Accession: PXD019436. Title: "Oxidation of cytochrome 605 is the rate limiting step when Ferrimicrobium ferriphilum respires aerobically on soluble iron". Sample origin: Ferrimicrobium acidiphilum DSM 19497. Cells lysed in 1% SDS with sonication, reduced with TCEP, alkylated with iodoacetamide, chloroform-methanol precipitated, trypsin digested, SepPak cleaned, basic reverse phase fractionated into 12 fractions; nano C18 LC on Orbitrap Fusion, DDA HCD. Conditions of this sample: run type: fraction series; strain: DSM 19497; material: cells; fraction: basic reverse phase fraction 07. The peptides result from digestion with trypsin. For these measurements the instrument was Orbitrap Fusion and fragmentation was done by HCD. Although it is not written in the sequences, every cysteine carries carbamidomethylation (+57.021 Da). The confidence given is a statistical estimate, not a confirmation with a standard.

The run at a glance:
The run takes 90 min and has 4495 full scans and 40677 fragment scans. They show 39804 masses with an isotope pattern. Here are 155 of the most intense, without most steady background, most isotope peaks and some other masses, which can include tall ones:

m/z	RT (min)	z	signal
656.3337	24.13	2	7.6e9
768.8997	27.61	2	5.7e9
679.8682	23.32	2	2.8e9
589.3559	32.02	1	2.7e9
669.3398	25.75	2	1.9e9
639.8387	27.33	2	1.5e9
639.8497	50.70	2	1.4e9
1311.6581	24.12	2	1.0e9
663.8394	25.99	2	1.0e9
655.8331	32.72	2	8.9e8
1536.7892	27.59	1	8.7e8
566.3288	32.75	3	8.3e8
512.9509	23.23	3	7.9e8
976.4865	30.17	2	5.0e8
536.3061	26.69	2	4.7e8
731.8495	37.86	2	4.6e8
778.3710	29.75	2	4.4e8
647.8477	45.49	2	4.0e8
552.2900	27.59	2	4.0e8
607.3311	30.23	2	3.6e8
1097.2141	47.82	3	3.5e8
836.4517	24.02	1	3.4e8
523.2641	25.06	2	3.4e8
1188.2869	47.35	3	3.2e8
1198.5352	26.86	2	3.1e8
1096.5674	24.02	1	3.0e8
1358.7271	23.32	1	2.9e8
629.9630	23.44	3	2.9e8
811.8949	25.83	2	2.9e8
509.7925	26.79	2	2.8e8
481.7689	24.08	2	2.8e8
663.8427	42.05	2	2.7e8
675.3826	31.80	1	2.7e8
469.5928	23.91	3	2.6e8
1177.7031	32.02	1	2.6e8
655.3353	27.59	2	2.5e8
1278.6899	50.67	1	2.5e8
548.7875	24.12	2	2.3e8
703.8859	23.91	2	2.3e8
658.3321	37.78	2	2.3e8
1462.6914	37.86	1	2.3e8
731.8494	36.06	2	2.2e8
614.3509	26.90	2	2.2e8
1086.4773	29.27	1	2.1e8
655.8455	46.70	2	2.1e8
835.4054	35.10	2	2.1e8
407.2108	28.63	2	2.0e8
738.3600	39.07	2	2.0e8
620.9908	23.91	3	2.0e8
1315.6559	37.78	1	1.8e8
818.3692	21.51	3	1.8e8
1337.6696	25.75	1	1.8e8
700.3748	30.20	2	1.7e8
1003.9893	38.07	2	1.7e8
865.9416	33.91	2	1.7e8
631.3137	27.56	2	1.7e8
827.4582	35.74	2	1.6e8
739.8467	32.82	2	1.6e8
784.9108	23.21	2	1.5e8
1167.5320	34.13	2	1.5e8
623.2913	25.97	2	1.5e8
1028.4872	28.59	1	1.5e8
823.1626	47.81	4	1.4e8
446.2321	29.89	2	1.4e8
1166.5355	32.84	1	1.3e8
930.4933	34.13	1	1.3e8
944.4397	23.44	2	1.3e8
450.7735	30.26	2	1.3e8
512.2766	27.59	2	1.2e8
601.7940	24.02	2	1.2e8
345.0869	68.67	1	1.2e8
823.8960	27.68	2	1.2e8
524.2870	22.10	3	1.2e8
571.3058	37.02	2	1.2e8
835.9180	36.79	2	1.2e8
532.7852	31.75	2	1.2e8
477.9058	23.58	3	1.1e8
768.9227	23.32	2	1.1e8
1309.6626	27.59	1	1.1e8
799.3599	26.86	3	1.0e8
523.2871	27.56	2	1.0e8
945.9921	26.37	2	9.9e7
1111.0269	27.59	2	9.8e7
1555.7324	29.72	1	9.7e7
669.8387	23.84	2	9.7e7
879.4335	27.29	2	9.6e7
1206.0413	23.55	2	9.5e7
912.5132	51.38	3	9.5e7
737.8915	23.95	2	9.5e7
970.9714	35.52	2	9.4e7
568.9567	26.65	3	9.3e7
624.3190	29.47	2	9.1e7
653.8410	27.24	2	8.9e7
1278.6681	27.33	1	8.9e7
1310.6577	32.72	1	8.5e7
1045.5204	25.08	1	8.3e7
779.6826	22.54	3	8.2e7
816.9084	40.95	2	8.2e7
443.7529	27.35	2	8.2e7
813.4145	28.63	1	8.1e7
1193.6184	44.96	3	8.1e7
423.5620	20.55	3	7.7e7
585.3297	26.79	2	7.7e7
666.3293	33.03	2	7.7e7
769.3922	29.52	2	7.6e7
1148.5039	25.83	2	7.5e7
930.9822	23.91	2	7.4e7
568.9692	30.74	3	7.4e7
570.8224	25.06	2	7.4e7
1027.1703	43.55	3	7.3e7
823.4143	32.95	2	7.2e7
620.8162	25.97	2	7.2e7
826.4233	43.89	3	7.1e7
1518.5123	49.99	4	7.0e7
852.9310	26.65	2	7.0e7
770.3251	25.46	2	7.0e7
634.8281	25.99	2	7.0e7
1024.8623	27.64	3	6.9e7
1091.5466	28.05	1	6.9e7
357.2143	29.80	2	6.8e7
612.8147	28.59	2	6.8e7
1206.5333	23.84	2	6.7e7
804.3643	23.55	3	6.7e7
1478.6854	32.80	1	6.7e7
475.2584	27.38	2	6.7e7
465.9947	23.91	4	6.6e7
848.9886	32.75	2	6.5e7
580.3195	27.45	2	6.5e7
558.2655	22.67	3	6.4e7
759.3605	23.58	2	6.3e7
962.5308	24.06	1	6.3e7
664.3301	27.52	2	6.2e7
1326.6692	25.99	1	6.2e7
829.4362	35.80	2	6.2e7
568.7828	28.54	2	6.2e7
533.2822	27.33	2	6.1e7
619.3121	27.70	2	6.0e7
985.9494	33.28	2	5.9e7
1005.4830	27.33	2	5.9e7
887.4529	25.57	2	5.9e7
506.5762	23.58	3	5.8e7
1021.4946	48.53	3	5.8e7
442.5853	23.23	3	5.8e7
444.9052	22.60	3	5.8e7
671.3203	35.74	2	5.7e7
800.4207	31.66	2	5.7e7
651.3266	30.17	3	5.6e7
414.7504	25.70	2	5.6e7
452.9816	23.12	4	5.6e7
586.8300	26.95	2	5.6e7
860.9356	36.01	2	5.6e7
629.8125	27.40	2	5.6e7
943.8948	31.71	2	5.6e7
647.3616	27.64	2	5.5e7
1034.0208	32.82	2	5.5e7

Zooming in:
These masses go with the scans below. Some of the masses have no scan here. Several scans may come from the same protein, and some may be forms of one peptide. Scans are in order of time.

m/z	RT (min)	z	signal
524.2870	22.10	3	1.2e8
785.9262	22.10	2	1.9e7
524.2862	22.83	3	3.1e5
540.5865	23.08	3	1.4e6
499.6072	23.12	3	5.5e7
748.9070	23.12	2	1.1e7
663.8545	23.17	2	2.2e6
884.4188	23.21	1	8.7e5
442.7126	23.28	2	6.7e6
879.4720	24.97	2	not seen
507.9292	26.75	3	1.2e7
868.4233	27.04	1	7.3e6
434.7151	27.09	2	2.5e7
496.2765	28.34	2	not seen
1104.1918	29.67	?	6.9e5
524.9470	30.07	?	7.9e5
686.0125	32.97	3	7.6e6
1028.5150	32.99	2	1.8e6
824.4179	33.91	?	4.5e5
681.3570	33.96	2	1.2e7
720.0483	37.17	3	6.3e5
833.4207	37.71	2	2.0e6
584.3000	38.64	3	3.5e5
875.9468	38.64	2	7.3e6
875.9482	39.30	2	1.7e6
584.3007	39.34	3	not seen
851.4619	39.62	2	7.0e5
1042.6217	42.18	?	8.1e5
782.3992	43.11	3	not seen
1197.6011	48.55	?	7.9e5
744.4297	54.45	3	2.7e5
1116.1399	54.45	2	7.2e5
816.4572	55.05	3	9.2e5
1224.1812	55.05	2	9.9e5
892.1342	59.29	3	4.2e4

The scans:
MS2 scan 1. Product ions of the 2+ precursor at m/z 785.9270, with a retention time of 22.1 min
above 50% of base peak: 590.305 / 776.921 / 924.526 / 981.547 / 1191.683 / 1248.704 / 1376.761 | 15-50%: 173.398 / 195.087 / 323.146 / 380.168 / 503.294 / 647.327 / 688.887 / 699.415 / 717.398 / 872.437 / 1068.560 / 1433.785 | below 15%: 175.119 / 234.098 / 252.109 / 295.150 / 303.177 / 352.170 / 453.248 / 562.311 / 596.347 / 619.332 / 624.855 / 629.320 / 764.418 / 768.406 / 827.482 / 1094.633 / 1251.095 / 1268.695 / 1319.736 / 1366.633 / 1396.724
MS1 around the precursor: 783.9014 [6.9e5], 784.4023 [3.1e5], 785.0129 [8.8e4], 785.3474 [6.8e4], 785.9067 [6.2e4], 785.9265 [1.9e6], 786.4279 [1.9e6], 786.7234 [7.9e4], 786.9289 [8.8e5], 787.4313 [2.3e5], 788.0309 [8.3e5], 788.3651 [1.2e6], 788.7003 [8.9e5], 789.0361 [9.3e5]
Fragment annotation: 175.119 [y1]; 303.177 [y2]; 503.294 [y4]; 699.415 [y6]; 924.526 [y8]; 981.547 [y9]; 1094.633 [y10]; 1191.683 [y11]; 596.347 [y11 2+]; 1248.704 [y12]; 624.855 [y12 2+]; 1319.736 [y13]; 1376.761 [y14]; 688.887 [y14 2+]; 1433.785 [y15]; 717.398 [y15 2+]; 195.087 [b2]; 252.109 [b3]; 323.146 [b4]; 380.168 [b5]; 590.305 [b7]; 647.327 [b8]; 872.437 [b10]; 1068.560 [b12]; 1396.724 [b15]; 234.098 [b3-H2O]; 629.320 [b8-H2O]; 295.150 [a4]; 562.311 [a7]; 619.332 [a8]; 776.921 [p-H2O 2+]
Sequences that fit: {"HGGAGPIGPQPVTVQR": "99%"}
Protein: Ycf48-like protein (FEAC_23920, A0A0D8FUA9)

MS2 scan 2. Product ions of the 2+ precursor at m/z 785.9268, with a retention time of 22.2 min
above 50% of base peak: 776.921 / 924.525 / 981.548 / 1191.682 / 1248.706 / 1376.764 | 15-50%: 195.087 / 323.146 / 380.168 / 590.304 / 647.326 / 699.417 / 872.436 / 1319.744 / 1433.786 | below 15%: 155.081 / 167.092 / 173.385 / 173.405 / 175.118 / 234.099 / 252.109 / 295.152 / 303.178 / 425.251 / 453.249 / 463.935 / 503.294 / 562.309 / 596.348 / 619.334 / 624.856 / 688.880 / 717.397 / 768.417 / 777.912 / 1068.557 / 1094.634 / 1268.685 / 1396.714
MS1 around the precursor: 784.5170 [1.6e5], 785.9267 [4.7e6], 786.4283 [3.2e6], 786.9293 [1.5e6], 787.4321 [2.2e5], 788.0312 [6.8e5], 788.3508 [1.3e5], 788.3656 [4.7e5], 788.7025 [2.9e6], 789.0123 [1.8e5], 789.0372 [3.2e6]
Same precursor as scan 1 and at about the same time. The peaks in common include scan 1's y11 2+, y12, y12 2+, y13, y14, y14 2+, y15 and y15 2+.
Fragment annotation: 175.118 [y1]; 303.178 [y2]; 503.294 [y4]; 699.417 [y6]; 924.525 [y8]; 981.548 [y9]; 1094.634 [y10]; 1191.682 [y11]; 596.348 [y11 2+]; 1248.706 [y12]; 624.856 [y12 2+]; 1319.744 [y13]; 1376.764 [y14]; 688.880 [y14 2+]; 1433.786 [y15]; 717.397 [y15 2+]; 195.087 [b2]; 252.109 [b3]; 323.146 [b4]; 380.168 [b5]; 590.304 [b7]; 647.326 [b8]; 872.436 [b10]; 1068.557 [b12]; 1268.685 [b14]; 234.099 [b3-H2O]; 167.092 [a2]; 295.152 [a4]; 562.309 [a7]; 619.334 [a8]; 776.921 [p-H2O 2+]; 155.081 [internal GP]
Sequences that fit: {"HGGAGPIGPQPVTVQR": "99%"}
Protein: Ycf48-like protein (FEAC_23920, A0A0D8FUA9)

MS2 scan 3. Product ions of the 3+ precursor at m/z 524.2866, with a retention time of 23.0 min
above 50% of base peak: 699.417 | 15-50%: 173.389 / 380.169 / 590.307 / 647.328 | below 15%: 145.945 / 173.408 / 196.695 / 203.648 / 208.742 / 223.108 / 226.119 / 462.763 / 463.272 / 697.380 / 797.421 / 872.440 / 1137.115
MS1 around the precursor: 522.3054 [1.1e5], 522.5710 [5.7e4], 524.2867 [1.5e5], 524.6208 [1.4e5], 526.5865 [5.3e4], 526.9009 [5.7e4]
Same neutral mass as scan 2, at another charge. Shared peaks include that scan's b5, b7, b8, b10 and y6.
Fragment annotation: 699.417 [y6]; 462.763 [y8 2+]; 380.169 [b5]; 590.307 [b7]; 647.328 [b8]; 872.440 [b10]; 226.119 [internal PQ]
Sequences that fit: {"HGGAGPIGPQPVTVQR": "90%"}
Protein: Ycf48-like protein (FEAC_23920, A0A0D8FUA9)

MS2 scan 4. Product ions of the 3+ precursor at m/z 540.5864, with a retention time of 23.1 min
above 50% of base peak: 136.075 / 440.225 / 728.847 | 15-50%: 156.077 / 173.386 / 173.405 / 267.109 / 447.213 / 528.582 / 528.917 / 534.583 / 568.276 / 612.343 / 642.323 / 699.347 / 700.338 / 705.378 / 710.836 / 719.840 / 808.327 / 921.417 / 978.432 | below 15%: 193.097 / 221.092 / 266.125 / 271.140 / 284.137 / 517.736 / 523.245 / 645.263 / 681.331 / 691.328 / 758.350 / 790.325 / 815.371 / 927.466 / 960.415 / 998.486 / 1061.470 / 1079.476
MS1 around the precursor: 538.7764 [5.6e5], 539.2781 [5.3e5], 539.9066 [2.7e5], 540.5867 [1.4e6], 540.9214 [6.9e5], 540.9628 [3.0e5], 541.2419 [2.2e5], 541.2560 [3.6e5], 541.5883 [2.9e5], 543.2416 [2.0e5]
Fragment annotation: 156.077 [y1]; 284.137 [y2]; 440.225 [y4]; 271.140 [y5 2+]; 642.323 [y6]; 699.347 [y7]; 927.466 [y9]; 998.486 [y10]; 568.276 [y11 2+]; 700.338 [y13 2+]; 728.847 [y14 2+]; 221.092 [b2]; 808.327 [b7]; 921.417 [b8]; 978.432 [b9]; 1079.476 [b10]; 266.125 [y2-H2O]; 267.109 [y2-NH3]; 681.331 [y7-H2O]; 691.328 [y13-H2O 2+]; 719.840 [y14-H2O 2+]; 790.325 [b7-H2O]; 960.415 [b9-H2O]; 1061.470 [b10-H2O]; 193.097 [a2]; 534.583 [p-H2O 3+]; 136.075 [Imm-Y]
Sequences that fit: {"YGTYHADLGTTGVQH": "99%"}
Protein: Glutamyl-tRNA(Gln) amidotransferase subunit A (gatA2, A0A0D8FT49)

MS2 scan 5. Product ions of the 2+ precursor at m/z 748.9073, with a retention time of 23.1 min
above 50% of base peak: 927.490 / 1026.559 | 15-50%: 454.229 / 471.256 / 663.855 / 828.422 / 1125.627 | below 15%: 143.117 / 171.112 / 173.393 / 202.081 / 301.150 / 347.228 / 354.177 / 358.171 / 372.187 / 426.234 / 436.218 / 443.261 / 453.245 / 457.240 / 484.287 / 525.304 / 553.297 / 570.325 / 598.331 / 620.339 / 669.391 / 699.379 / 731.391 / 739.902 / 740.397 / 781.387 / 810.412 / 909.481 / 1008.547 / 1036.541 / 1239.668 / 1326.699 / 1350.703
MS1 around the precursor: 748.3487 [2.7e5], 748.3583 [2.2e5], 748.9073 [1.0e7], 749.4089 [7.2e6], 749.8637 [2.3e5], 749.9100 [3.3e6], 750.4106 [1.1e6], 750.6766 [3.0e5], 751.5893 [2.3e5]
Fragment annotation: 347.228 [y3]; 484.287 [y4]; 598.331 [y5]; 699.379 [y6]; 828.422 [y7]; 927.490 [y8]; 1026.559 [y9]; 1125.627 [y10]; 1239.668 [y11]; 620.339 [y11 2+]; 1326.699 [y12]; 663.855 [y12 2+]; 171.112 [b2]; 372.187 [b4]; 471.256 [b5]; 570.325 [b6]; 669.391 [b7]; 1350.703 [b13]; 810.412 [y7-H2O]; 909.481 [y8-H2O]; 1008.547 [y9-H2O]; 354.177 [b4-H2O]; 453.245 [b5-H2O]; 454.229 [b5-NH3]; 553.297 [b6-NH3]; 143.117 [a2]; 443.261 [a5]; 739.902 [p-H2O 2+]; 740.397 [p-NH3 2+]; 202.081 [internal SN]; 301.150 [internal SNV]
Sequences that fit: {"GISNVVVETNHTVK": "99%"}
Protein: Ycf48-like protein (FEAC_23920, A0A0D8FUA9)

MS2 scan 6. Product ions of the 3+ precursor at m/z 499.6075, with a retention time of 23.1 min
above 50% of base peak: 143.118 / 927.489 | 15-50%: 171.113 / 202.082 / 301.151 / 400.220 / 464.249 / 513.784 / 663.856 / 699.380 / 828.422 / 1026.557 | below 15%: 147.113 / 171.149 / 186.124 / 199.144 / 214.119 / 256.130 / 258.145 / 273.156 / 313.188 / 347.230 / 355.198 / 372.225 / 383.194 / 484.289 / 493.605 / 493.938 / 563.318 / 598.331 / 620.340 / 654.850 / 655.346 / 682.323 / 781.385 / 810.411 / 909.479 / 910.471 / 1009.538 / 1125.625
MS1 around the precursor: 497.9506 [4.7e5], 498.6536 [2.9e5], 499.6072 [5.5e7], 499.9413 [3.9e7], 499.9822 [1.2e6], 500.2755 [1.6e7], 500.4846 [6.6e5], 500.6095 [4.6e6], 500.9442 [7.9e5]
Same neutral mass as scan 5, at another charge and at about the same time. Shared peaks include scan 5's y5, y6, y7, y8, y9, y10, y11 2+ and y12 2+.
Fragment annotation: 147.113 [y1]; 347.230 [y3]; 484.289 [y4]; 598.331 [y5]; 699.380 [y6]; 828.422 [y7]; 927.489 [y8]; 464.249 [y8 2+]; 1026.557 [y9]; 513.784 [y9 2+]; 1125.625 [y10]; 563.318 [y10 2+]; 620.340 [y11 2+]; 663.856 [y12 2+]; 171.113 [b2]; 258.145 [b3]; 810.411 [y7-H2O]; 909.479 [y8-H2O]; 910.471 [y8-NH3]; 1009.538 [y9-NH3]; 654.850 [y12-H2O 2+]; 655.346 [y12-NH3 2+]; 143.118 [a2]; 493.605 [p-H2O 3+]; 493.938 [p-NH3 3+]; 171.149 [internal VV-CO]; 186.124 [internal NV-CO]; 199.144 [internal VV]; 202.082 [internal SN]; 214.119 [internal NV]; 301.151 [internal SNV]; 313.188 [internal NVV]; 400.220 [internal SNVV]
Sequences that fit: {"GISNVVVETNHTVK": "99%"}
Protein: Ycf48-like protein (FEAC_23920, A0A0D8FUA9)

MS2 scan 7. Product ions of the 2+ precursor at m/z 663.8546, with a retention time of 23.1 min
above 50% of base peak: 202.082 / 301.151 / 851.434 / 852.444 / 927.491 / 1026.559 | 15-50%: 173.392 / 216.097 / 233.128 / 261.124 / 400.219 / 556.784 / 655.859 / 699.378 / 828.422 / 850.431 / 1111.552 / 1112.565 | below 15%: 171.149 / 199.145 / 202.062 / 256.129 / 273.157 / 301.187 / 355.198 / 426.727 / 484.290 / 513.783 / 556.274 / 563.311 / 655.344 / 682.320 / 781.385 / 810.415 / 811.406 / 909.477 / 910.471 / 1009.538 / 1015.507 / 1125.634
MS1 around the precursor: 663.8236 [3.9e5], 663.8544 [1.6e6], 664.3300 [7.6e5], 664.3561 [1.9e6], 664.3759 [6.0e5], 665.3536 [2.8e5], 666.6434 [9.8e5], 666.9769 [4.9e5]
Compared with scan 5, this peptide measures about 170.11 Da lighter. The peaks in common include that scan's y4, y6, y7, y8, y9 and y10. Moved by the same mass: that scan's b4 to 202.082 (b2 here), b5 to 301.151 (b3 here), b6 to 400.219 (b4 here).
Fragment annotation: 484.290 [y4]; 699.378 [y6]; 828.422 [y7]; 927.491 [y8]; 1026.559 [y9]; 513.783 [y9 2+]; 1125.634 [y10]; 563.311 [y10 2+]; 202.082 [b2]; 301.151 [b3]; 400.219 [b4]; 810.415 [y7-H2O]; 909.477 [y8-H2O]; 910.471 [y8-NH3]; 1009.538 [y9-NH3]; 273.157 [a3]; 655.344 [p-NH3 2+]; 171.149 [internal VV-CO]; 199.145 [internal VV]; 216.097 [internal TN]
Sequences that fit: {"SNVVVETNHTVK": "99%"}
Protein: Ycf48-like protein (FEAC_23920, A0A0D8FUA9)

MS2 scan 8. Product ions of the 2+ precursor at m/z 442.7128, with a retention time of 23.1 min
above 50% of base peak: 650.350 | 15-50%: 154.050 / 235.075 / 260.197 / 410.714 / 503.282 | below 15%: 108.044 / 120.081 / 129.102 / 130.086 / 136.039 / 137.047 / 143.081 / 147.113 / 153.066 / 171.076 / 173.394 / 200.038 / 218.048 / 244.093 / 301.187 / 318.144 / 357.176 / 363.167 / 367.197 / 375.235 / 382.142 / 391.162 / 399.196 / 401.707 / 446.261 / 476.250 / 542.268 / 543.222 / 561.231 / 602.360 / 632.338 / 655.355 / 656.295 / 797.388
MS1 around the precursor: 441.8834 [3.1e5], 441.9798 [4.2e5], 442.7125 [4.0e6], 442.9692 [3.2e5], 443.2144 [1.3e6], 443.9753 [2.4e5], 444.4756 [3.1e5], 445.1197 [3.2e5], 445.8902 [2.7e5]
Fragment annotation: 147.113 [y1]; 260.197 [y2]; 446.261 [y4]; 503.282 [y5]; 650.350 [y6]; 797.388 [y7]; 399.196 [y7 2+]; 235.075 [b2]; 382.142 [b3]; 129.102 [y1-H2O]; 130.086 [y1-NH3]; 632.338 [y6-H2O]; 367.197 [y7-CH4SO 2+]; 171.076 [b2-CH4SO]; 318.144 [b3-CH4SO]; 561.231 [b6-CH4SO]; 410.714 [p-CH4SO 2+]; 244.093 [internal GGE]; 357.176 [internal GGEL]; 391.162 [internal FGGE]; 120.081 [Imm-F]
Sequences that fit: {"SM[Oxidation]FGGELK": "99%"}
Protein: UPF0145 protein FEAC_18460 (FEAC_18460, A0A0D8FVT5)

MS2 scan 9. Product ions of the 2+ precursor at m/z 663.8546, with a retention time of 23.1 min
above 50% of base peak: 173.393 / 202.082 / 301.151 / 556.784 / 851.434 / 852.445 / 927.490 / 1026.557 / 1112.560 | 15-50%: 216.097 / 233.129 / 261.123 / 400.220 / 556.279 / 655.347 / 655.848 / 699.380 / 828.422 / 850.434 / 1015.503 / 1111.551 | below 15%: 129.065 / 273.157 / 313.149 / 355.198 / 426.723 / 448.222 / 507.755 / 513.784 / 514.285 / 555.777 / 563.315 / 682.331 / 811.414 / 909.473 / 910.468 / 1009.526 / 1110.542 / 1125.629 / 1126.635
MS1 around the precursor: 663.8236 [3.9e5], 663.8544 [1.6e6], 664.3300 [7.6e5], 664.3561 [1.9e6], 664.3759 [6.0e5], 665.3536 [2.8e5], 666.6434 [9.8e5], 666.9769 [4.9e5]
The same precursor as scan 7 and at about the same time. Recurring here: scan 7's b4, y6, y7, y8, y9, y9 2+, y10 and y10 2+.
Fragment annotation: 699.380 [y6]; 828.422 [y7]; 927.490 [y8]; 1026.557 [y9]; 513.784 [y9 2+]; 1125.629 [y10]; 563.315 [y10 2+]; 202.082 [b2]; 301.151 [b3]; 400.220 [b4]; 909.473 [y8-H2O]; 910.468 [y8-NH3]; 1009.526 [y9-NH3]; 273.157 [a3]; 655.347 [p-NH3 2+]; 216.097 [internal TN]; 514.285 [y9 2+ M+1]; 655.848 [p-NH3 2+ M+1]; 1126.635 [y10 M+1]
Sequences that fit: {"SNVVVETNHTVK": "90%"}
Protein: Ycf48-like protein (FEAC_23920, A0A0D8FUA9)

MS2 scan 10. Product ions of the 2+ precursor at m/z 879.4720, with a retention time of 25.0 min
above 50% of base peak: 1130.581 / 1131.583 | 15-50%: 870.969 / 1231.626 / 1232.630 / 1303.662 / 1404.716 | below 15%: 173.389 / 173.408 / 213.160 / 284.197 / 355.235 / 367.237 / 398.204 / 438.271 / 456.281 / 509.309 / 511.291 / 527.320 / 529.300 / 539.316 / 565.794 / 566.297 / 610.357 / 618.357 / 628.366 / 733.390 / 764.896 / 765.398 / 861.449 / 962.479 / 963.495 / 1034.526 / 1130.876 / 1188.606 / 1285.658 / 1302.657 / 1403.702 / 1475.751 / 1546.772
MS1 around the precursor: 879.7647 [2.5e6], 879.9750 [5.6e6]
Fragment annotation: 618.357 [y6]; 733.390 [y7]; 861.449 [y8]; 1130.581 [y11]; 565.794 [y11 2+]; 1231.626 [y12]; 1302.657 [y13]; 1403.702 [y14]; 213.160 [b2]; 284.197 [b3]; 355.235 [b4]; 456.281 [b5]; 527.320 [b6]; 628.366 [b7]; 438.271 [b5-H2O]; 509.309 [b6-H2O]; 610.357 [b7-H2O]; 870.969 [p-NH3 2+]; 398.204 [internal PATQ]; 566.297 [y11 2+ M+1]
Sequences that fit: {"LVAATATPATQDSSVVAR": "99%"}
Protein: Glutamyl-tRNA(Gln) amidotransferase subunit A (gatA2, A0A0D8FT49)

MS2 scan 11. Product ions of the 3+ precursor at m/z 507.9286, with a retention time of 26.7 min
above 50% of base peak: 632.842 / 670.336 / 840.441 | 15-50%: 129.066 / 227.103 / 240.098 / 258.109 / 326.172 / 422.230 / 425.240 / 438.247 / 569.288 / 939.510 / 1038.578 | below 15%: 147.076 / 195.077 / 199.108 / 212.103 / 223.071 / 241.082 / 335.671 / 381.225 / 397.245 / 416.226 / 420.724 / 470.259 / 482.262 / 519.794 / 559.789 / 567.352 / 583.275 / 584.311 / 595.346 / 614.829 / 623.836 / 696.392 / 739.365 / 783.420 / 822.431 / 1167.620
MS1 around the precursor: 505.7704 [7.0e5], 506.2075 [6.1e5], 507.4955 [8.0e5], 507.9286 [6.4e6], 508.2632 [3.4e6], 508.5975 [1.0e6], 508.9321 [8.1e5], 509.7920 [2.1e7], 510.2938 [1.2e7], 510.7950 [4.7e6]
Fragment annotation: 381.225 [y3]; 438.247 [y4]; 569.288 [y5]; 670.336 [y6]; 335.671 [y6 2+]; 783.420 [y7]; 840.441 [y8]; 420.724 [y8 2+]; 939.510 [y9]; 470.259 [y9 2+]; 1038.578 [y10]; 519.794 [y10 2+]; 1167.620 [y11]; 584.311 [y11 2+]; 632.842 [y12 2+]; 422.230 [y12 3+]; 258.109 [b2]; 583.275 [b5]; 739.365 [b7]; 822.431 [y8-H2O]; 623.836 [y12-H2O 2+]; 240.098 [b2-H2O]; 241.082 [b2-NH3]; 199.108 [internal PE-CO]; 227.103 [internal PE]; 326.172 [internal PEV]; 425.240 [internal PEVV]; 482.262 [internal PEVVG]; 595.346 [internal PEVVGI]
Sequences that fit: {"EQPEVVGITMGPHK": "99%"}
Protein: Ycf48-like protein (FEAC_23920, A0A0D8FUA9)

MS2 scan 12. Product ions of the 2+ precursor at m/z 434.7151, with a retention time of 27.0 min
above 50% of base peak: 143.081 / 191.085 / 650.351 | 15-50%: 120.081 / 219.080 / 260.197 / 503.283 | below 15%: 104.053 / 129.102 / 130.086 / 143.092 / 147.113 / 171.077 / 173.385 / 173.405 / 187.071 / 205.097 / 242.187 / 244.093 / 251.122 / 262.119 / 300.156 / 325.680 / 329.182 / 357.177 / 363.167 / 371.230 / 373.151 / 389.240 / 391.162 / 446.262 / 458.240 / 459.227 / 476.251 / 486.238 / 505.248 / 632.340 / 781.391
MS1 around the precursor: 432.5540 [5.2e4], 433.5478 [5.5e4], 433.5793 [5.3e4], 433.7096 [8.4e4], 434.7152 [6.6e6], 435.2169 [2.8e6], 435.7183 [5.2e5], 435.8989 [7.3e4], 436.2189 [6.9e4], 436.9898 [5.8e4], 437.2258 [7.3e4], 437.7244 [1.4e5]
Against scan 8, the neutral mass is about 16.00 Da lighter. The peaks in common include that scan's y1, y2, y4, y5 and y6. Moved by the same mass: that scan's b2 to 219.080, y7 to 781.391.
Fragment annotation: 147.113 [y1]; 260.197 [y2]; 389.240 [y3]; 446.262 [y4]; 503.283 [y5]; 650.351 [y6]; 325.680 [y6 2+]; 781.391 [y7]; 219.080 [b2]; 129.102 [y1-H2O]; 130.086 [y1-NH3]; 242.187 [y2-H2O]; 371.230 [y3-H2O]; 632.340 [y6-H2O]; 191.085 [a2]; 187.071 [internal GE]; 205.097 [internal FG]; 244.093 [internal GGE]; 262.119 [internal FGG]; 300.156 [internal GEL]; 357.177 [internal GGEL]; 391.162 [internal FGGE]; 104.053 [Imm-M]; 120.081 [Imm-F]
Sequences that fit: {"SMFGGELK": "99%"}
Protein: UPF0145 protein FEAC_18460 (FEAC_18460, A0A0D8FVT5)

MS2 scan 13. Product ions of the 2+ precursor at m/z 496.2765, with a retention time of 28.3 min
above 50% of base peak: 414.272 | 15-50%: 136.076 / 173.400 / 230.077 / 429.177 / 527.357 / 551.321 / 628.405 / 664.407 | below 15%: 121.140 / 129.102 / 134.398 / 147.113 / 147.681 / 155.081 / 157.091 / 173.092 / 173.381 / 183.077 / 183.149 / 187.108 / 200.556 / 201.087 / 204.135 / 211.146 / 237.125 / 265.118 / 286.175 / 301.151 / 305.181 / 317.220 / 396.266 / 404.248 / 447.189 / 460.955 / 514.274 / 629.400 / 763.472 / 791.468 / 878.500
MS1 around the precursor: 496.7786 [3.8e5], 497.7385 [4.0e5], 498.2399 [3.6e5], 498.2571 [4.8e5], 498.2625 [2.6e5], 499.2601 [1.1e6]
Fragment annotation: 147.113 [y1]; 204.135 [y2]; 317.220 [y3]; 414.272 [y4]; 527.357 [y5]; 628.405 [y6]; 791.468 [y7]; 201.087 [b2]; 129.102 [y1-H2O]; 187.108 [y2-NH3]; 183.077 [b2-H2O]; 447.189 [b4-H2O]; 173.092 [a2]; 183.149 [internal IP-CO]; 211.146 [internal IP]; 237.125 [internal YT-CO]; 265.118 [internal YT]; 136.076 [Imm-Y]
Sequences that fit: {"EAYTIPLGK": "99%"}
Protein: Acetoin:2,6-dichlorophenolindophenol oxidoreductase subunit beta (acoB, A0A0D8FYN8)

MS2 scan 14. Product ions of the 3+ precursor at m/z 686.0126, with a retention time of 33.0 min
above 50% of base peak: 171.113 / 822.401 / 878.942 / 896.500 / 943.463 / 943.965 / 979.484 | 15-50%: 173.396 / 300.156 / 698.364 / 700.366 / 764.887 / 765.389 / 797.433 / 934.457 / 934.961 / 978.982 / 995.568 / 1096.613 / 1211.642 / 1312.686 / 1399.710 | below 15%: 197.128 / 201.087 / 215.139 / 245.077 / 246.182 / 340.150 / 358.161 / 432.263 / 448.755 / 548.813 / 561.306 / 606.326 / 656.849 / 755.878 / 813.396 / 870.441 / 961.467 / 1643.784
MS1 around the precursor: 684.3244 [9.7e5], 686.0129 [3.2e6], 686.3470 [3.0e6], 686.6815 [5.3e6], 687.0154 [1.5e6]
Fragment annotation: 246.182 [y2]; 432.263 [y3]; 561.306 [y4]; 698.364 [y5]; 797.433 [y6]; 896.500 [y7]; 448.755 [y7 2+]; 995.568 [y8]; 1096.613 [y9]; 548.813 [y9 2+]; 1211.642 [y10]; 606.326 [y10 2+]; 1312.686 [y11]; 656.849 [y11 2+]; 700.366 [y12 2+]; 764.887 [y13 2+]; 1643.784 [y14]; 822.401 [y14 2+]; 878.942 [y15 2+]; 943.463 [y16 2+]; 978.982 [y17 2+]; 171.113 [b2]; 300.156 [b3]; 755.878 [y13-H2O 2+]; 813.396 [y14-H2O 2+]; 934.457 [y16-H2O 2+]; 201.087 [internal AE]; 245.077 [internal DQ[Deamidated]]; 340.150 [internal ELD-H2O]; 358.161 [internal ELD]; 765.389 [y13 2+ M+1]; 934.961 [y16-H2O 2+ M+1]; 943.965 [y16 2+ M+1]; 979.484 [y17 2+ M+1]
Sequences that fit: {"VAELDQ[Deamidated]STDTVVVHEWVK": "99%"}
Protein: 2,3,4,5-tetrahydropyridine-2,6-dicarboxylate N-succinyltransferase (dapD, A0A0D8FWR3)

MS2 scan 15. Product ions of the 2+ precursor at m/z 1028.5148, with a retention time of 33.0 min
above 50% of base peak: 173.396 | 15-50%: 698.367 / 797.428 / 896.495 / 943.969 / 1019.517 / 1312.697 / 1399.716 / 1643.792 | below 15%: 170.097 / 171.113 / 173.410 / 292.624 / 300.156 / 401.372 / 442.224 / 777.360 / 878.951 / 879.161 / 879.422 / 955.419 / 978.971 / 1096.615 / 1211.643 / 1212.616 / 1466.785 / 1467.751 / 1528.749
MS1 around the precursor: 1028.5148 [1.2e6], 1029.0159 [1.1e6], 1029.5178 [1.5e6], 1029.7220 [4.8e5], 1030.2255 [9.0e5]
The same neutral mass as scan 14, in a different charge state and at about the same time. The peaks in common include that scan's y6, y7, y9, y10, y11, y14, y15 2+ and y17 2+.
Fragment annotation: 698.367 [y5]; 797.428 [y6]; 896.495 [y7]; 1096.615 [y9]; 1211.643 [y10]; 1312.697 [y11]; 1399.716 [y12]; 1528.749 [y13]; 1643.792 [y14]; 878.951 [y15 2+]; 978.971 [y17 2+]; 171.113 [b2]; 300.156 [b3]; 1019.517 [p-H2O 2+]
Sequences that fit: {"VAELDQ[Deamidated]STDTVVVHEWVK": "99%"}
Protein: 2,3,4,5-tetrahydropyridine-2,6-dicarboxylate N-succinyltransferase (dapD, A0A0D8FWR3)

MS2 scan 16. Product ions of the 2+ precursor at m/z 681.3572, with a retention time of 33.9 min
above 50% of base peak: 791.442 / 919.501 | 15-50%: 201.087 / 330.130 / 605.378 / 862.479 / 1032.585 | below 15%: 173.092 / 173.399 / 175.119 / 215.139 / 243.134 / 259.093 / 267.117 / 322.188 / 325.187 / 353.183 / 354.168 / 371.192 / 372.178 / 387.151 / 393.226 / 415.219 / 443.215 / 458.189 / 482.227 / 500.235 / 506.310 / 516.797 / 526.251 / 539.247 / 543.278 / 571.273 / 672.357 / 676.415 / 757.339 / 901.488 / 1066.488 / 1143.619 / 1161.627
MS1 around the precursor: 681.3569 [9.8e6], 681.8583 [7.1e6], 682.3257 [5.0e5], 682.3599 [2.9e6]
Fragment annotation: 175.119 [y1]; 322.188 [y2]; 393.226 [y3]; 506.310 [y4]; 605.378 [y5]; 676.415 [y6]; 791.442 [y7]; 862.479 [y8]; 919.501 [y9]; 1032.585 [y10]; 516.797 [y10 2+]; 1161.627 [y11]; 201.087 [b2]; 330.130 [b3]; 443.215 [b4]; 500.235 [b5]; 571.273 [b6]; 757.339 [b8]; 1143.619 [y11-H2O]; 482.227 [b5-H2O]; 173.092 [a2]; 415.219 [a4]; 543.278 [a6]; 672.357 [p-H2O 2+]; 215.139 [internal EL-CO]; 243.134 [internal EL]; 259.093 [internal EE]; 354.168 [internal EEL-H2O]; 371.192 [internal ELGA]; 372.178 [internal EEL]
Sequences that fit: {"AEELGAN[Deamidated]AVIAFR": "99%"}
Protein: UPF0145 protein FEAC_18460 (FEAC_18460, A0A0D8FVT5)

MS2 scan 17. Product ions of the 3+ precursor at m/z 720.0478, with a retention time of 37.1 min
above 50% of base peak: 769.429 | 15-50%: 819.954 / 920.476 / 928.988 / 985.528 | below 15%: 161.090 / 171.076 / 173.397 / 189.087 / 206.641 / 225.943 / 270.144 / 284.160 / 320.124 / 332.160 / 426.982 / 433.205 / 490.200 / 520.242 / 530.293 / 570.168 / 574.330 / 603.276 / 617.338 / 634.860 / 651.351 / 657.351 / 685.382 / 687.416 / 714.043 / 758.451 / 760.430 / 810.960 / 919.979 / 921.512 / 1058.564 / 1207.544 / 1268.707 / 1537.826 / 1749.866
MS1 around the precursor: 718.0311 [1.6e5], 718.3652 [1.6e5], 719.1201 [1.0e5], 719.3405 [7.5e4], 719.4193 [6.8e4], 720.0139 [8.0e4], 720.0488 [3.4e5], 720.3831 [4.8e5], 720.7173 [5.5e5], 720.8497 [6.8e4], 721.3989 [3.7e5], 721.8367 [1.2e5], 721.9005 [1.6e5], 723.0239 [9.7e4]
Fragment annotation: 574.330 [y6]; 687.416 [y7]; 758.451 [y8]; 921.512 [y9]; 1058.564 [y10]; 1268.707 [y12]; 634.860 [y12 2+]; 685.382 [y13 2+]; 769.429 [y15 2+]; 819.954 [y16 2+]; 928.988 [y17 2+]; 985.528 [y18 2+]; 657.351 [y18 3+]; 189.087 [b2]; 520.242 [b4]; 760.430 [y15-H2O 2+]; 919.979 [y17-H2O 2+]; 920.476 [y17-NH3 2+]; 171.076 [b2-H2O]; 284.160 [b3-H2O]; 603.276 [b5-H2O]; 161.090 [a2]; 714.043 [p-H2O 3+]; 270.144 [internal TPA]; 320.124 [internal W[Dioxidation]T]; 332.160 [internal IW[Dioxidation]]; 433.205 [internal TIW[Dioxidation]]; 617.338 [internal PATPLH]
Sequences that fit: {"STIW[Dioxidation]TPATPLHYALATGGLR": "90%"}
Protein: Ycf48-like protein (FEAC_23920, A0A0D8FUA9)

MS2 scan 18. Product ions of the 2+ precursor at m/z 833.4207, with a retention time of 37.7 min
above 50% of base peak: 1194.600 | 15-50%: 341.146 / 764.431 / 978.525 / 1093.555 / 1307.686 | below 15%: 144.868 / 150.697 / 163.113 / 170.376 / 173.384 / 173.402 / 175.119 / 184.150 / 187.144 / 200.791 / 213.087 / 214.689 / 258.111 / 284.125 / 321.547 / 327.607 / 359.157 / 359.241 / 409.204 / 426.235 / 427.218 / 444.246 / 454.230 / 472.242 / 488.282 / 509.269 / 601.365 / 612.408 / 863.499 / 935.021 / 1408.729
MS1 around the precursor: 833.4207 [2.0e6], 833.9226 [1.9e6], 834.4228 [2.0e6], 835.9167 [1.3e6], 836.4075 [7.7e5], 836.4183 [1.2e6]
Fragment annotation: 175.119 [y1]; 359.241 [y3]; 488.282 [y4]; 601.365 [y5]; 764.431 [y6]; 863.499 [y7]; 978.525 [y8]; 1093.555 [y9]; 1194.600 [y10]; 1307.686 [y11]; 1408.729 [y12]; 258.111 [b3]; 359.157 [b4]; 472.242 [b5]; 341.146 [b4-H2O]; 454.230 [b5-H2O]; 444.246 [a5]
Sequences that fit: {"GAETITDDVYLEALR": "99%"}
Protein: Glutamyl-tRNA(Gln) amidotransferase subunit A (gatA2, A0A0D8FT49)

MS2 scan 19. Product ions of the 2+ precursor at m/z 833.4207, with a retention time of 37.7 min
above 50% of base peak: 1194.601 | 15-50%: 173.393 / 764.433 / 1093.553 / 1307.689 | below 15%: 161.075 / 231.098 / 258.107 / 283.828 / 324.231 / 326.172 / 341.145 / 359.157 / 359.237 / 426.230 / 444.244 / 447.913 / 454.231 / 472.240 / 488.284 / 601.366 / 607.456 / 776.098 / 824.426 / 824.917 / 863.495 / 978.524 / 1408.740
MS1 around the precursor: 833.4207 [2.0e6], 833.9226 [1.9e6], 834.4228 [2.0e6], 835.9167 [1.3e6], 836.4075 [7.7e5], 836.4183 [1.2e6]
The same precursor as scan 18 and at about the same time. The peaks in common include that scan's y5, y6, y7, y8, y9, y10, y11 and y12.
Fragment annotation: 359.237 [y3]; 488.284 [y4]; 601.366 [y5]; 764.433 [y6]; 863.495 [y7]; 978.524 [y8]; 1093.553 [y9]; 1194.601 [y10]; 1307.689 [y11]; 1408.740 [y12]; 258.107 [b3]; 359.157 [b4]; 472.240 [b5]; 341.145 [b4-H2O]; 454.231 [b5-H2O]; 444.244 [a5]; 824.426 [p-H2O 2+]; 824.917 [p-NH3 2+]; 231.098 [internal ET]
Sequences that fit: {"GAETITDDVYLEALR": "99%"}
Protein: Glutamyl-tRNA(Gln) amidotransferase subunit A (gatA2, A0A0D8FT49)

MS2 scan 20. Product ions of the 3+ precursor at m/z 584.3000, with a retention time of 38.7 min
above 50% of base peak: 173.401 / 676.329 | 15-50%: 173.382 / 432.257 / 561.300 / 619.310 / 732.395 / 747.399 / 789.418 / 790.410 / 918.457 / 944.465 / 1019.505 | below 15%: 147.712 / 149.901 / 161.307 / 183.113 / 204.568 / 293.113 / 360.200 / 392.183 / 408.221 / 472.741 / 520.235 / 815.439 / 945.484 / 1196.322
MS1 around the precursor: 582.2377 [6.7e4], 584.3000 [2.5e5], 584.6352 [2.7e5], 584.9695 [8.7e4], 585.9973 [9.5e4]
Fragment annotation: 432.257 [y4]; 561.300 [y5]; 676.329 [y6]; 789.418 [y7]; 918.457 [y8]; 1019.505 [y9]; 520.235 [b4]; 619.310 [b5]; 732.395 [b6]; 815.439 [b7-H2O]; 944.465 [b8-H2O]; 293.113 [internal YE]; 392.183 [internal VYE]
Sequences that fit: {"QVYEVLTELDQ[Deamidated]GSLR": "99%"}
Protein: 2,3,4,5-tetrahydropyridine-2,6-dicarboxylate N-succinyltransferase (dapD, A0A0D8FWR3)

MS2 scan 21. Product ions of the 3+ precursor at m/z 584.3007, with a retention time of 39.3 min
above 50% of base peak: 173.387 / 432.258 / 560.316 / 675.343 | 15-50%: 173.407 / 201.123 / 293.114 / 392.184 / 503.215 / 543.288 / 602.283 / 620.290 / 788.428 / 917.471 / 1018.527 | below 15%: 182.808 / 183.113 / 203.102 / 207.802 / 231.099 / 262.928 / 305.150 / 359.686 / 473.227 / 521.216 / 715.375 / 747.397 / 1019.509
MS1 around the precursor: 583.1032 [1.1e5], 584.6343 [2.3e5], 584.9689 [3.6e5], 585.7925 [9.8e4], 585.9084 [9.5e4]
Fragment annotation: 432.258 [y4]; 560.316 [y5]; 675.343 [y6]; 788.428 [y7]; 917.471 [y8]; 1018.527 [y9]; 392.184 [b3]; 620.290 [b5]; 543.288 [y5-NH3]; 503.215 [b4-H2O]; 602.283 [b5-H2O]; 715.375 [b6-H2O]; 201.123 [a2]; 203.102 [internal TE-CO]; 231.099 [internal TE]; 293.114 [internal YE]
Sequences that fit: {"Q[Deamidated]VYEVLTELDQGSLR": "98%"}
Protein: 2,3,4,5-tetrahydropyridine-2,6-dicarboxylate N-succinyltransferase (dapD, A0A0D8FWR3)

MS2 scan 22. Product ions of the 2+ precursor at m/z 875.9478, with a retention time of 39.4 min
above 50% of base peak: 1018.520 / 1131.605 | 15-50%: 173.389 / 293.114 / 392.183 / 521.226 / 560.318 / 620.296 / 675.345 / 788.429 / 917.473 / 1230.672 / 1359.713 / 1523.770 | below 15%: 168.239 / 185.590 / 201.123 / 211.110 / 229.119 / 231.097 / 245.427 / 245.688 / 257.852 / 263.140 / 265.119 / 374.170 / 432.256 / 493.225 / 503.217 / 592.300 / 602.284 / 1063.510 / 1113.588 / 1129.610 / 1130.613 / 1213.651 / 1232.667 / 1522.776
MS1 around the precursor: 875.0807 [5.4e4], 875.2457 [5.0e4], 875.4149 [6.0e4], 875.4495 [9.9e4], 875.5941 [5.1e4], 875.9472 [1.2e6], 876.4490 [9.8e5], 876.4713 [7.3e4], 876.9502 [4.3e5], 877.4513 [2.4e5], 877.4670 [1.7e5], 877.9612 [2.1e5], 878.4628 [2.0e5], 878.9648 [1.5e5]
Same neutral mass as scan 21, in a different charge state and at about the same time. Recurring here: that scan's b3, b5, y4, y5, y6, y7, y8 and y9.
Fragment annotation: 432.256 [y4]; 560.318 [y5]; 675.345 [y6]; 788.429 [y7]; 917.473 [y8]; 1018.520 [y9]; 1131.605 [y10]; 1230.672 [y11]; 1359.713 [y12]; 1522.776 [y13]; 229.119 [b2]; 392.183 [b3]; 521.226 [b4]; 620.296 [b5]; 1113.588 [y10-H2O]; 1213.651 [y11-NH3]; 211.110 [b2-H2O]; 374.170 [b3-H2O]; 503.217 [b4-H2O]; 602.284 [b5-H2O]; 201.123 [a2]; 592.300 [a5]; 231.097 [internal TE]; 263.140 [internal VY]; 265.119 [internal YE-CO]; 293.114 [internal YE]; 1523.770 [y13 M+1]
Sequences that fit: {"Q[Deamidated]VYEVLTELDQGSLR": "99%"}
Protein: 2,3,4,5-tetrahydropyridine-2,6-dicarboxylate N-succinyltransferase (dapD, A0A0D8FWR3)

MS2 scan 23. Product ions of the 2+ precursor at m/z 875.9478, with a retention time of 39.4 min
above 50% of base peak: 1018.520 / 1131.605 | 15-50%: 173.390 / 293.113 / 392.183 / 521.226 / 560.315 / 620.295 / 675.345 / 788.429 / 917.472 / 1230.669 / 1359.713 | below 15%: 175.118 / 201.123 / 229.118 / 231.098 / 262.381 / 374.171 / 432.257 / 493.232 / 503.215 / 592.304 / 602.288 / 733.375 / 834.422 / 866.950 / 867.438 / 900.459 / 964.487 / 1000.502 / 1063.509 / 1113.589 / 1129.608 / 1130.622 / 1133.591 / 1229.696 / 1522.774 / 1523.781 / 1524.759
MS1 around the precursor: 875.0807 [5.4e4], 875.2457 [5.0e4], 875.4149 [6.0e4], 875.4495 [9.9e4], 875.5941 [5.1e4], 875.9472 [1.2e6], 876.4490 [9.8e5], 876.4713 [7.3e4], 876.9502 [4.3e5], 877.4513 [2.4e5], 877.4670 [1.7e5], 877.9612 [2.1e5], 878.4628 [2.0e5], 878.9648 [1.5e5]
Same precursor as scan 22 and at about the same time. The peaks in common include scan 22's y6, y7, y8, y9, y10, y11, y12 and y13.
Fragment annotation: 175.118 [y1]; 432.257 [y4]; 560.315 [y5]; 675.345 [y6]; 788.429 [y7]; 917.472 [y8]; 1018.520 [y9]; 1131.605 [y10]; 1230.669 [y11]; 1359.713 [y12]; 1522.774 [y13]; 229.118 [b2]; 392.183 [b3]; 521.226 [b4]; 620.295 [b5]; 733.375 [b6]; 834.422 [b7]; 1000.502 [y9-H2O]; 1113.589 [y10-H2O]; 374.171 [b3-H2O]; 503.215 [b4-H2O]; 602.288 [b5-H2O]; 201.123 [a2]; 493.232 [a4]; 866.950 [p-H2O 2+]; 867.438 [p-NH3 2+]; 231.098 [internal TE]; 293.113 [internal YE]; 1523.781 [y13 M+1]
Sequences that fit: {"Q[Deamidated]VYEVLTELDQGSLR": "99%"}
Protein: 2,3,4,5-tetrahydropyridine-2,6-dicarboxylate N-succinyltransferase (dapD, A0A0D8FWR3)

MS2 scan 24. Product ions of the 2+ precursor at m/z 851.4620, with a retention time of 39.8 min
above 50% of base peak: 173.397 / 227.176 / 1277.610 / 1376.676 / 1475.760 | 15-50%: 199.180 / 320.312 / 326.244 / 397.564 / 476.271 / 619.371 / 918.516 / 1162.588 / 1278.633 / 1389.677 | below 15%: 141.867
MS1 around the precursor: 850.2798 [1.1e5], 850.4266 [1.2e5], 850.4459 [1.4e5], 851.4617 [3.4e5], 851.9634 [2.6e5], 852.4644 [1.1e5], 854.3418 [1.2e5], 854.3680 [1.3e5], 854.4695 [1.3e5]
Fragment annotation: 476.271 [y4]; 918.516 [y8]; 1162.588 [y10]; 1277.610 [y11]; 1376.676 [y12]; 1475.760 [y13]; 227.176 [b2]; 326.244 [b3]; 199.180 [a2]
Sequences that fit: {"ILVVDDEETLVDTLK": "90%"}
Protein: Transcriptional regulatory protein TcrA (tcrA, A0A0D8FYZ5)

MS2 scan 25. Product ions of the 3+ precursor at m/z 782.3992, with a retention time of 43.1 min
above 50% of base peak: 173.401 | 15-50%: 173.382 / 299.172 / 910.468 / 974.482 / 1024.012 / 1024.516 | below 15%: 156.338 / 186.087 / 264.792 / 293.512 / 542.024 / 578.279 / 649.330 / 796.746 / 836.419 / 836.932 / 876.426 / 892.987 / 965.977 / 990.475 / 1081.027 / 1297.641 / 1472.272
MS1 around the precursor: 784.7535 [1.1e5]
Fragment annotation: 876.426 [y7]; 990.475 [y8]; 1297.641 [y11]; 649.330 [y11 2+]; 836.419 [y15 2+]; 974.482 [y17 2+]; 1024.012 [y18 2+]; 186.087 [b2]; 299.172 [b3]; 965.977 [y17-NH3 2+]; 1024.516 [y18 2+ M+1]
Sequences that fit: {"ANLVEFAFGVHGINPWYGTPR": "90%"}
Protein: Glutamyl-tRNA(Gln) amidotransferase subunit A (gatA2, A0A0D8FT49)

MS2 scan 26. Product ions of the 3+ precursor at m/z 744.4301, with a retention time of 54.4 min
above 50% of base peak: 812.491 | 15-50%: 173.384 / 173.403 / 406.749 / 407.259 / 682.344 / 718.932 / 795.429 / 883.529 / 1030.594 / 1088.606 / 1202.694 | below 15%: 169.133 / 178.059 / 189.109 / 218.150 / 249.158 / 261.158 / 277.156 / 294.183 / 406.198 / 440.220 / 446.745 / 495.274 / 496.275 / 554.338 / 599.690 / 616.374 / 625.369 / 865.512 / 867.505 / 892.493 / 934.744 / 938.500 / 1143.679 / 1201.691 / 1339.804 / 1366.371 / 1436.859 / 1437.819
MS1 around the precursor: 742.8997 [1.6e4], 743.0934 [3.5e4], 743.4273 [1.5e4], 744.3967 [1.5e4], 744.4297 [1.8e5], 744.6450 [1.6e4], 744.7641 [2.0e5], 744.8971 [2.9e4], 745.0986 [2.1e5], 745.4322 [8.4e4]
Fragment annotation: 218.150 [y2]; 616.374 [y6]; 812.491 [y8]; 406.749 [y8 2+]; 883.529 [y9]; 1030.594 [y10]; 1143.679 [y11]; 1339.804 [y13]; 1436.859 [y14]; 718.932 [y14 2+]; 277.156 [b2]; 440.220 [b3]; 682.344 [b5]; 795.429 [b6]; 892.493 [b7]; 1088.606 [b9]; 1201.691 [b10]; 865.512 [y9-H2O]; 249.158 [a2]; 294.183 [internal PPV]; 406.198 [internal YLE]; 496.275 [internal PVVEA]; 554.338 [internal PPVLF]; 625.369 [internal PPVLFA]; 1202.694 [b10 M+1]
Sequences that fit: {"LYYLEIPPVLFAPVVEAVAK": "99%"}
Protein: Glucose-6-phosphate 1-dehydrogenase (zwf2, A0A0D8FTF9)

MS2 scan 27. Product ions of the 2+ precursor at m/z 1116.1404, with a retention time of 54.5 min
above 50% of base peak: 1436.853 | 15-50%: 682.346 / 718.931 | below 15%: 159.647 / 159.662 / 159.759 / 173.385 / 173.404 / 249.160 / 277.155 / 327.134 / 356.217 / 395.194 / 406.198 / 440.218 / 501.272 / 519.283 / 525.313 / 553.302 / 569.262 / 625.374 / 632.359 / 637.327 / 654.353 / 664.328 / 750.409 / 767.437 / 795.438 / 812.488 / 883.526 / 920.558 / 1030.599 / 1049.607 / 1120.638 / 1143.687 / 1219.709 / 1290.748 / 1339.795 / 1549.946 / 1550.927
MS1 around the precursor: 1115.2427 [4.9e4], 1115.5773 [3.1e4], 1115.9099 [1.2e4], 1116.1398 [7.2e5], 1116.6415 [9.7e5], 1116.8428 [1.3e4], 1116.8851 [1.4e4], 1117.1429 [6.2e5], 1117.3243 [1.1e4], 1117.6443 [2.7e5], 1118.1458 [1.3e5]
The same neutral mass as scan 26, in a different charge state and at about the same time. Shared peaks include that scan's b6, y8, y9, y10, y11, y13, y14 and y14 2+.
Fragment annotation: 812.488 [y8]; 883.526 [y9]; 1030.599 [y10]; 1143.687 [y11]; 1339.795 [y13]; 1436.853 [y14]; 718.931 [y14 2+]; 1549.946 [y15]; 277.155 [b2]; 440.218 [b3]; 553.302 [b4]; 682.346 [b5]; 795.438 [b6]; 249.160 [a2]; 654.353 [a5]; 767.437 [a6]; 327.134 [internal YY]; 356.217 [internal LEI]; 406.198 [internal YLE]; 519.283 [internal YLEI]; 569.262 [internal YYLE]; 625.374 [internal PPVLFA]
Sequences that fit: {"LYYLEIPPVLFAPVVEAVAK": "99%"}
Protein: Glucose-6-phosphate 1-dehydrogenase (zwf2, A0A0D8FTF9)

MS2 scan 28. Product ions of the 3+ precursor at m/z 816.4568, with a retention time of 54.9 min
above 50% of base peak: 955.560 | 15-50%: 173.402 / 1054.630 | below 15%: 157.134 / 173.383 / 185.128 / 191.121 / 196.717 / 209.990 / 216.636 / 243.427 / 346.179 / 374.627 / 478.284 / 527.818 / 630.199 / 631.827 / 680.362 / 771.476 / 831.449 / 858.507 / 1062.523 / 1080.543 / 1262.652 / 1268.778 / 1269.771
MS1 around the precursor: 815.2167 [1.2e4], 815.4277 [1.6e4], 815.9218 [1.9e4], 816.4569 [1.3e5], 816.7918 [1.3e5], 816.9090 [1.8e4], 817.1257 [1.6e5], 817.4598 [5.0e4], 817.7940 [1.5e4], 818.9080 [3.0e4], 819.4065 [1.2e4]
Fragment annotation: 771.476 [y7]; 858.507 [y8]; 955.560 [y9]; 478.284 [y9 2+]; 1054.630 [y10]; 527.818 [y10 2+]; 185.128 [b2]; 1080.543 [b10]; 1062.523 [b10-H2O]; 1262.652 [b12-H2O]; 157.134 [a2]
Sequences that fit: {"AIAQDALFSYVTIVPSAIGELIR": "90%"}
Protein: DsrE/DsrF-like family protein (FEAC_02130, A0A0D8FXH7)

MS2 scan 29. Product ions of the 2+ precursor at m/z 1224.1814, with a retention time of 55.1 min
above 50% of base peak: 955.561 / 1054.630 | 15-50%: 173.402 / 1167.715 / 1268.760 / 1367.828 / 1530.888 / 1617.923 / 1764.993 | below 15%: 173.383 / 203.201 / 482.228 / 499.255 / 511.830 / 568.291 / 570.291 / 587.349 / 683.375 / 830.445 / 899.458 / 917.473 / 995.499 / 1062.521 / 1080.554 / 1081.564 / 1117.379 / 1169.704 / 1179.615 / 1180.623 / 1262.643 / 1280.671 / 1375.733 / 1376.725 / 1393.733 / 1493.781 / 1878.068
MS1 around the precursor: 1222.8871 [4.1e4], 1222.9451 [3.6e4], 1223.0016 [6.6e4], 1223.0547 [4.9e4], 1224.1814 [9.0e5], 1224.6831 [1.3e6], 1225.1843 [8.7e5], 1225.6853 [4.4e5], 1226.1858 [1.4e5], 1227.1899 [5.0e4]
The same neutral mass as scan 28, at another charge and at about the same time. Recurring here: scan 28's b10, y9 and y10.
Fragment annotation: 587.349 [y5]; 955.561 [y9]; 1054.630 [y10]; 1167.715 [y11]; 1268.760 [y12]; 1367.828 [y13]; 1530.888 [y14]; 1617.923 [y15]; 1764.993 [y16]; 1878.068 [y17]; 499.255 [b5]; 570.291 [b6]; 683.375 [b7]; 830.445 [b8]; 917.473 [b9]; 1080.554 [b10]; 1179.615 [b11]; 1280.671 [b12]; 1393.733 [b13]; 482.228 [b5-NH3]; 899.458 [b9-H2O]; 1062.521 [b10-H2O]; 1262.643 [b12-H2O]; 1375.733 [b13-H2O]; 1376.725 [b13-NH3]; 1180.623 [b11 M+1]
Sequences that fit: {"AIAQDALFSYVTIVPSAIGELIR": "99%"}
Protein: DsrE/DsrF-like family protein (FEAC_02130, A0A0D8FXH7)

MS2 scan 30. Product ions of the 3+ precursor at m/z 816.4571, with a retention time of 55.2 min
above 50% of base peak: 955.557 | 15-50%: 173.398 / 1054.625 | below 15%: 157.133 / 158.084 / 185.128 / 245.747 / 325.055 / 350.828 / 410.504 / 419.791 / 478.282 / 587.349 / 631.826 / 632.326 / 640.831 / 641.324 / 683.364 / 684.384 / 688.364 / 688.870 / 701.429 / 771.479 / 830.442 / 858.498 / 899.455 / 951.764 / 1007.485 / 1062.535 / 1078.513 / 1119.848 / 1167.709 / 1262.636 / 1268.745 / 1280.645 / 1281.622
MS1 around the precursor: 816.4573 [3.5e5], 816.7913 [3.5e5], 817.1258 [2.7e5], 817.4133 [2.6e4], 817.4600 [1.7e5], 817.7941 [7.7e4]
Same precursor as scan 28 and at about the same time. Recurring here: that scan's b2, y7, y8, y9, y9 2+ and y10.
Fragment annotation: 587.349 [y5]; 771.479 [y7]; 858.498 [y8]; 955.557 [y9]; 478.282 [y9 2+]; 1054.625 [y10]; 1167.709 [y11]; 1268.745 [y12]; 185.128 [b2]; 683.364 [b7]; 830.442 [b8]; 1280.645 [b12]; 899.455 [b9-H2O]; 1062.535 [b10-H2O]; 1262.636 [b12-H2O]; 157.133 [a2]
Sequences that fit: {"AIAQDALFSYVTIVPSAIGELIR": "90%"}
Protein: DsrE/DsrF-like family protein (FEAC_02130, A0A0D8FXH7)

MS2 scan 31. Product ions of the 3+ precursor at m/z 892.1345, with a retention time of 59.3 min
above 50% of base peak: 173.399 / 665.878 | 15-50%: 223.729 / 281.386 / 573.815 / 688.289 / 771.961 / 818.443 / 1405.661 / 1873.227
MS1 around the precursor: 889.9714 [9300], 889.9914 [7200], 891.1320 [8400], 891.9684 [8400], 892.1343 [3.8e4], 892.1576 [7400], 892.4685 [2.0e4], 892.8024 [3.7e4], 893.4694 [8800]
Fragment annotation: 688.289 [y7]; 573.815 [b10 2+]; 665.878 [b12 2+]; 771.961 [b14 2+]
Sequences that fit: {"DVVQNHLLQVLALVLMEAPSQAGDN": "60%", "another sequence or form": "40%"}
Protein: Glucose-6-phosphate 1-dehydrogenase (zwf2, A0A0D8FTF9), if the peptide is right

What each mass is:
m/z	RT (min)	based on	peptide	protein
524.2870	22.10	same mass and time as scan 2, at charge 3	HGGAGPIGPQPVTVQR	Ycf48-like protein (A0A0D8FUA9)
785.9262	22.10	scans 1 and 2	HGGAGPIGPQPVTVQR	Ycf48-like protein (A0A0D8FUA9)
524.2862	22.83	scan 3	HGGAGPIGPQPVTVQR	Ycf48-like protein (A0A0D8FUA9)
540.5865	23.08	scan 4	YGTYHADLGTTGVQH	gatA2
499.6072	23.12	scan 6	GISNVVVETNHTVK	Ycf48-like protein (A0A0D8FUA9)
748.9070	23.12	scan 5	GISNVVVETNHTVK	Ycf48-like protein (A0A0D8FUA9)
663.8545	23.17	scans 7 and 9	SNVVVETNHTVK	Ycf48-like protein (A0A0D8FUA9)
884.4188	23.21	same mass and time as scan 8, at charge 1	SM[Oxidation]FGGELK	UPF0145 protein FEAC_18460 (A0A0D8FVT5)
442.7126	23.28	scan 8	SM[Oxidation]FGGELK	UPF0145 protein FEAC_18460 (A0A0D8FVT5)
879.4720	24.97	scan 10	LVAATATPATQDSSVVAR	gatA2
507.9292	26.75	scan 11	EQPEVVGITMGPHK	Ycf48-like protein (A0A0D8FUA9)
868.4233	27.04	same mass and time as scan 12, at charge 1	SMFGGELK	UPF0145 protein FEAC_18460 (A0A0D8FVT5)
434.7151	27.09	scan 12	SMFGGELK	UPF0145 protein FEAC_18460 (A0A0D8FVT5)
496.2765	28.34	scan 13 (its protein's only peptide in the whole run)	EAYTIPLGK	acoB (rests on one peptide)
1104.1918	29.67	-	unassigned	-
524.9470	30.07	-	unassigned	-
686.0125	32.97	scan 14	VAELDQ[Deamidated]STDTVVVHEWVK	dapD
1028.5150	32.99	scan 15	VAELDQ[Deamidated]STDTVVVHEWVK	dapD
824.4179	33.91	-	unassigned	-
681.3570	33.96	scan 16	AEELGAN[Deamidated]AVIAFR	UPF0145 protein FEAC_18460 (A0A0D8FVT5)
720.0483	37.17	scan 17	STIW[Dioxidation]TPATPLHYALATGGLR	Ycf48-like protein (A0A0D8FUA9)
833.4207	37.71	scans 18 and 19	GAETITDDVYLEALR	gatA2
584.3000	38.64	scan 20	QVYEVLTELDQ[Deamidated]GSLR	dapD
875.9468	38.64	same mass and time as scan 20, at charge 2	QVYEVLTELDQ[Deamidated]GSLR	dapD
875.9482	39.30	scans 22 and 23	Q[Deamidated]VYEVLTELDQGSLR	dapD
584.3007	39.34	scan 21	Q[Deamidated]VYEVLTELDQGSLR	dapD
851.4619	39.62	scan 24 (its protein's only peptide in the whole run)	ILVVDDEETLVDTLK	tcrA (rests on one peptide)
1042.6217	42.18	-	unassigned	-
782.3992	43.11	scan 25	ANLVEFAFGVHGINPWYGTPR	gatA2
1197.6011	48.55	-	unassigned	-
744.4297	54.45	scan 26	LYYLEIPPVLFAPVVEAVAK	zwf2
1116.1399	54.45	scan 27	LYYLEIPPVLFAPVVEAVAK	zwf2
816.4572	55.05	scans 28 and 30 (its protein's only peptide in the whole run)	AIAQDALFSYVTIVPSAIGELIR	DsrE/DsrF-like family protein (A0A0D8FXH7) (rests on one peptide)
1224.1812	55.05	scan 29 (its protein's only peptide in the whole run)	AIAQDALFSYVTIVPSAIGELIR	DsrE/DsrF-like family protein (A0A0D8FXH7) (rests on one peptide)
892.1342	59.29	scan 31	DVVQNHLLQVLALVLMEAPSQAGDN (uncertain)	zwf2, if the peptide is right

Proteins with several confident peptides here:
- Scans 1, 2, 3, 5, 6, 7, 9, 11 and 17: 5 peptides of Ycf48-like protein (FEAC_23920, A0A0D8FUA9). These scans cover residues 267-314 and 372-387 of its 414 residues.
- Scans 4, 10, 18, 19 and 25: 4 peptides of Glutamyl-tRNA(Gln) amidotransferase subunit A (gatA2, A0A0D8FT49). These scans cover residues 39-56, 68-88, 260-274 and 376-390 of its 390 residues.
- Scans 8, 12 and 16: 2 peptides of UPF0145 protein FEAC_18460 (FEAC_18460, A0A0D8FVT5). These scans cover residues 41-48 and 69-81 of its 108 residues.
- Scans 14, 15, 20, 21, 22 and 23: 2 peptides of 2,3,4,5-tetrahydropyridine-2,6-dicarboxylate N-succinyltransferase (dapD, A0A0D8FWR3). These scans cover residues 27-59 of its 274 residues.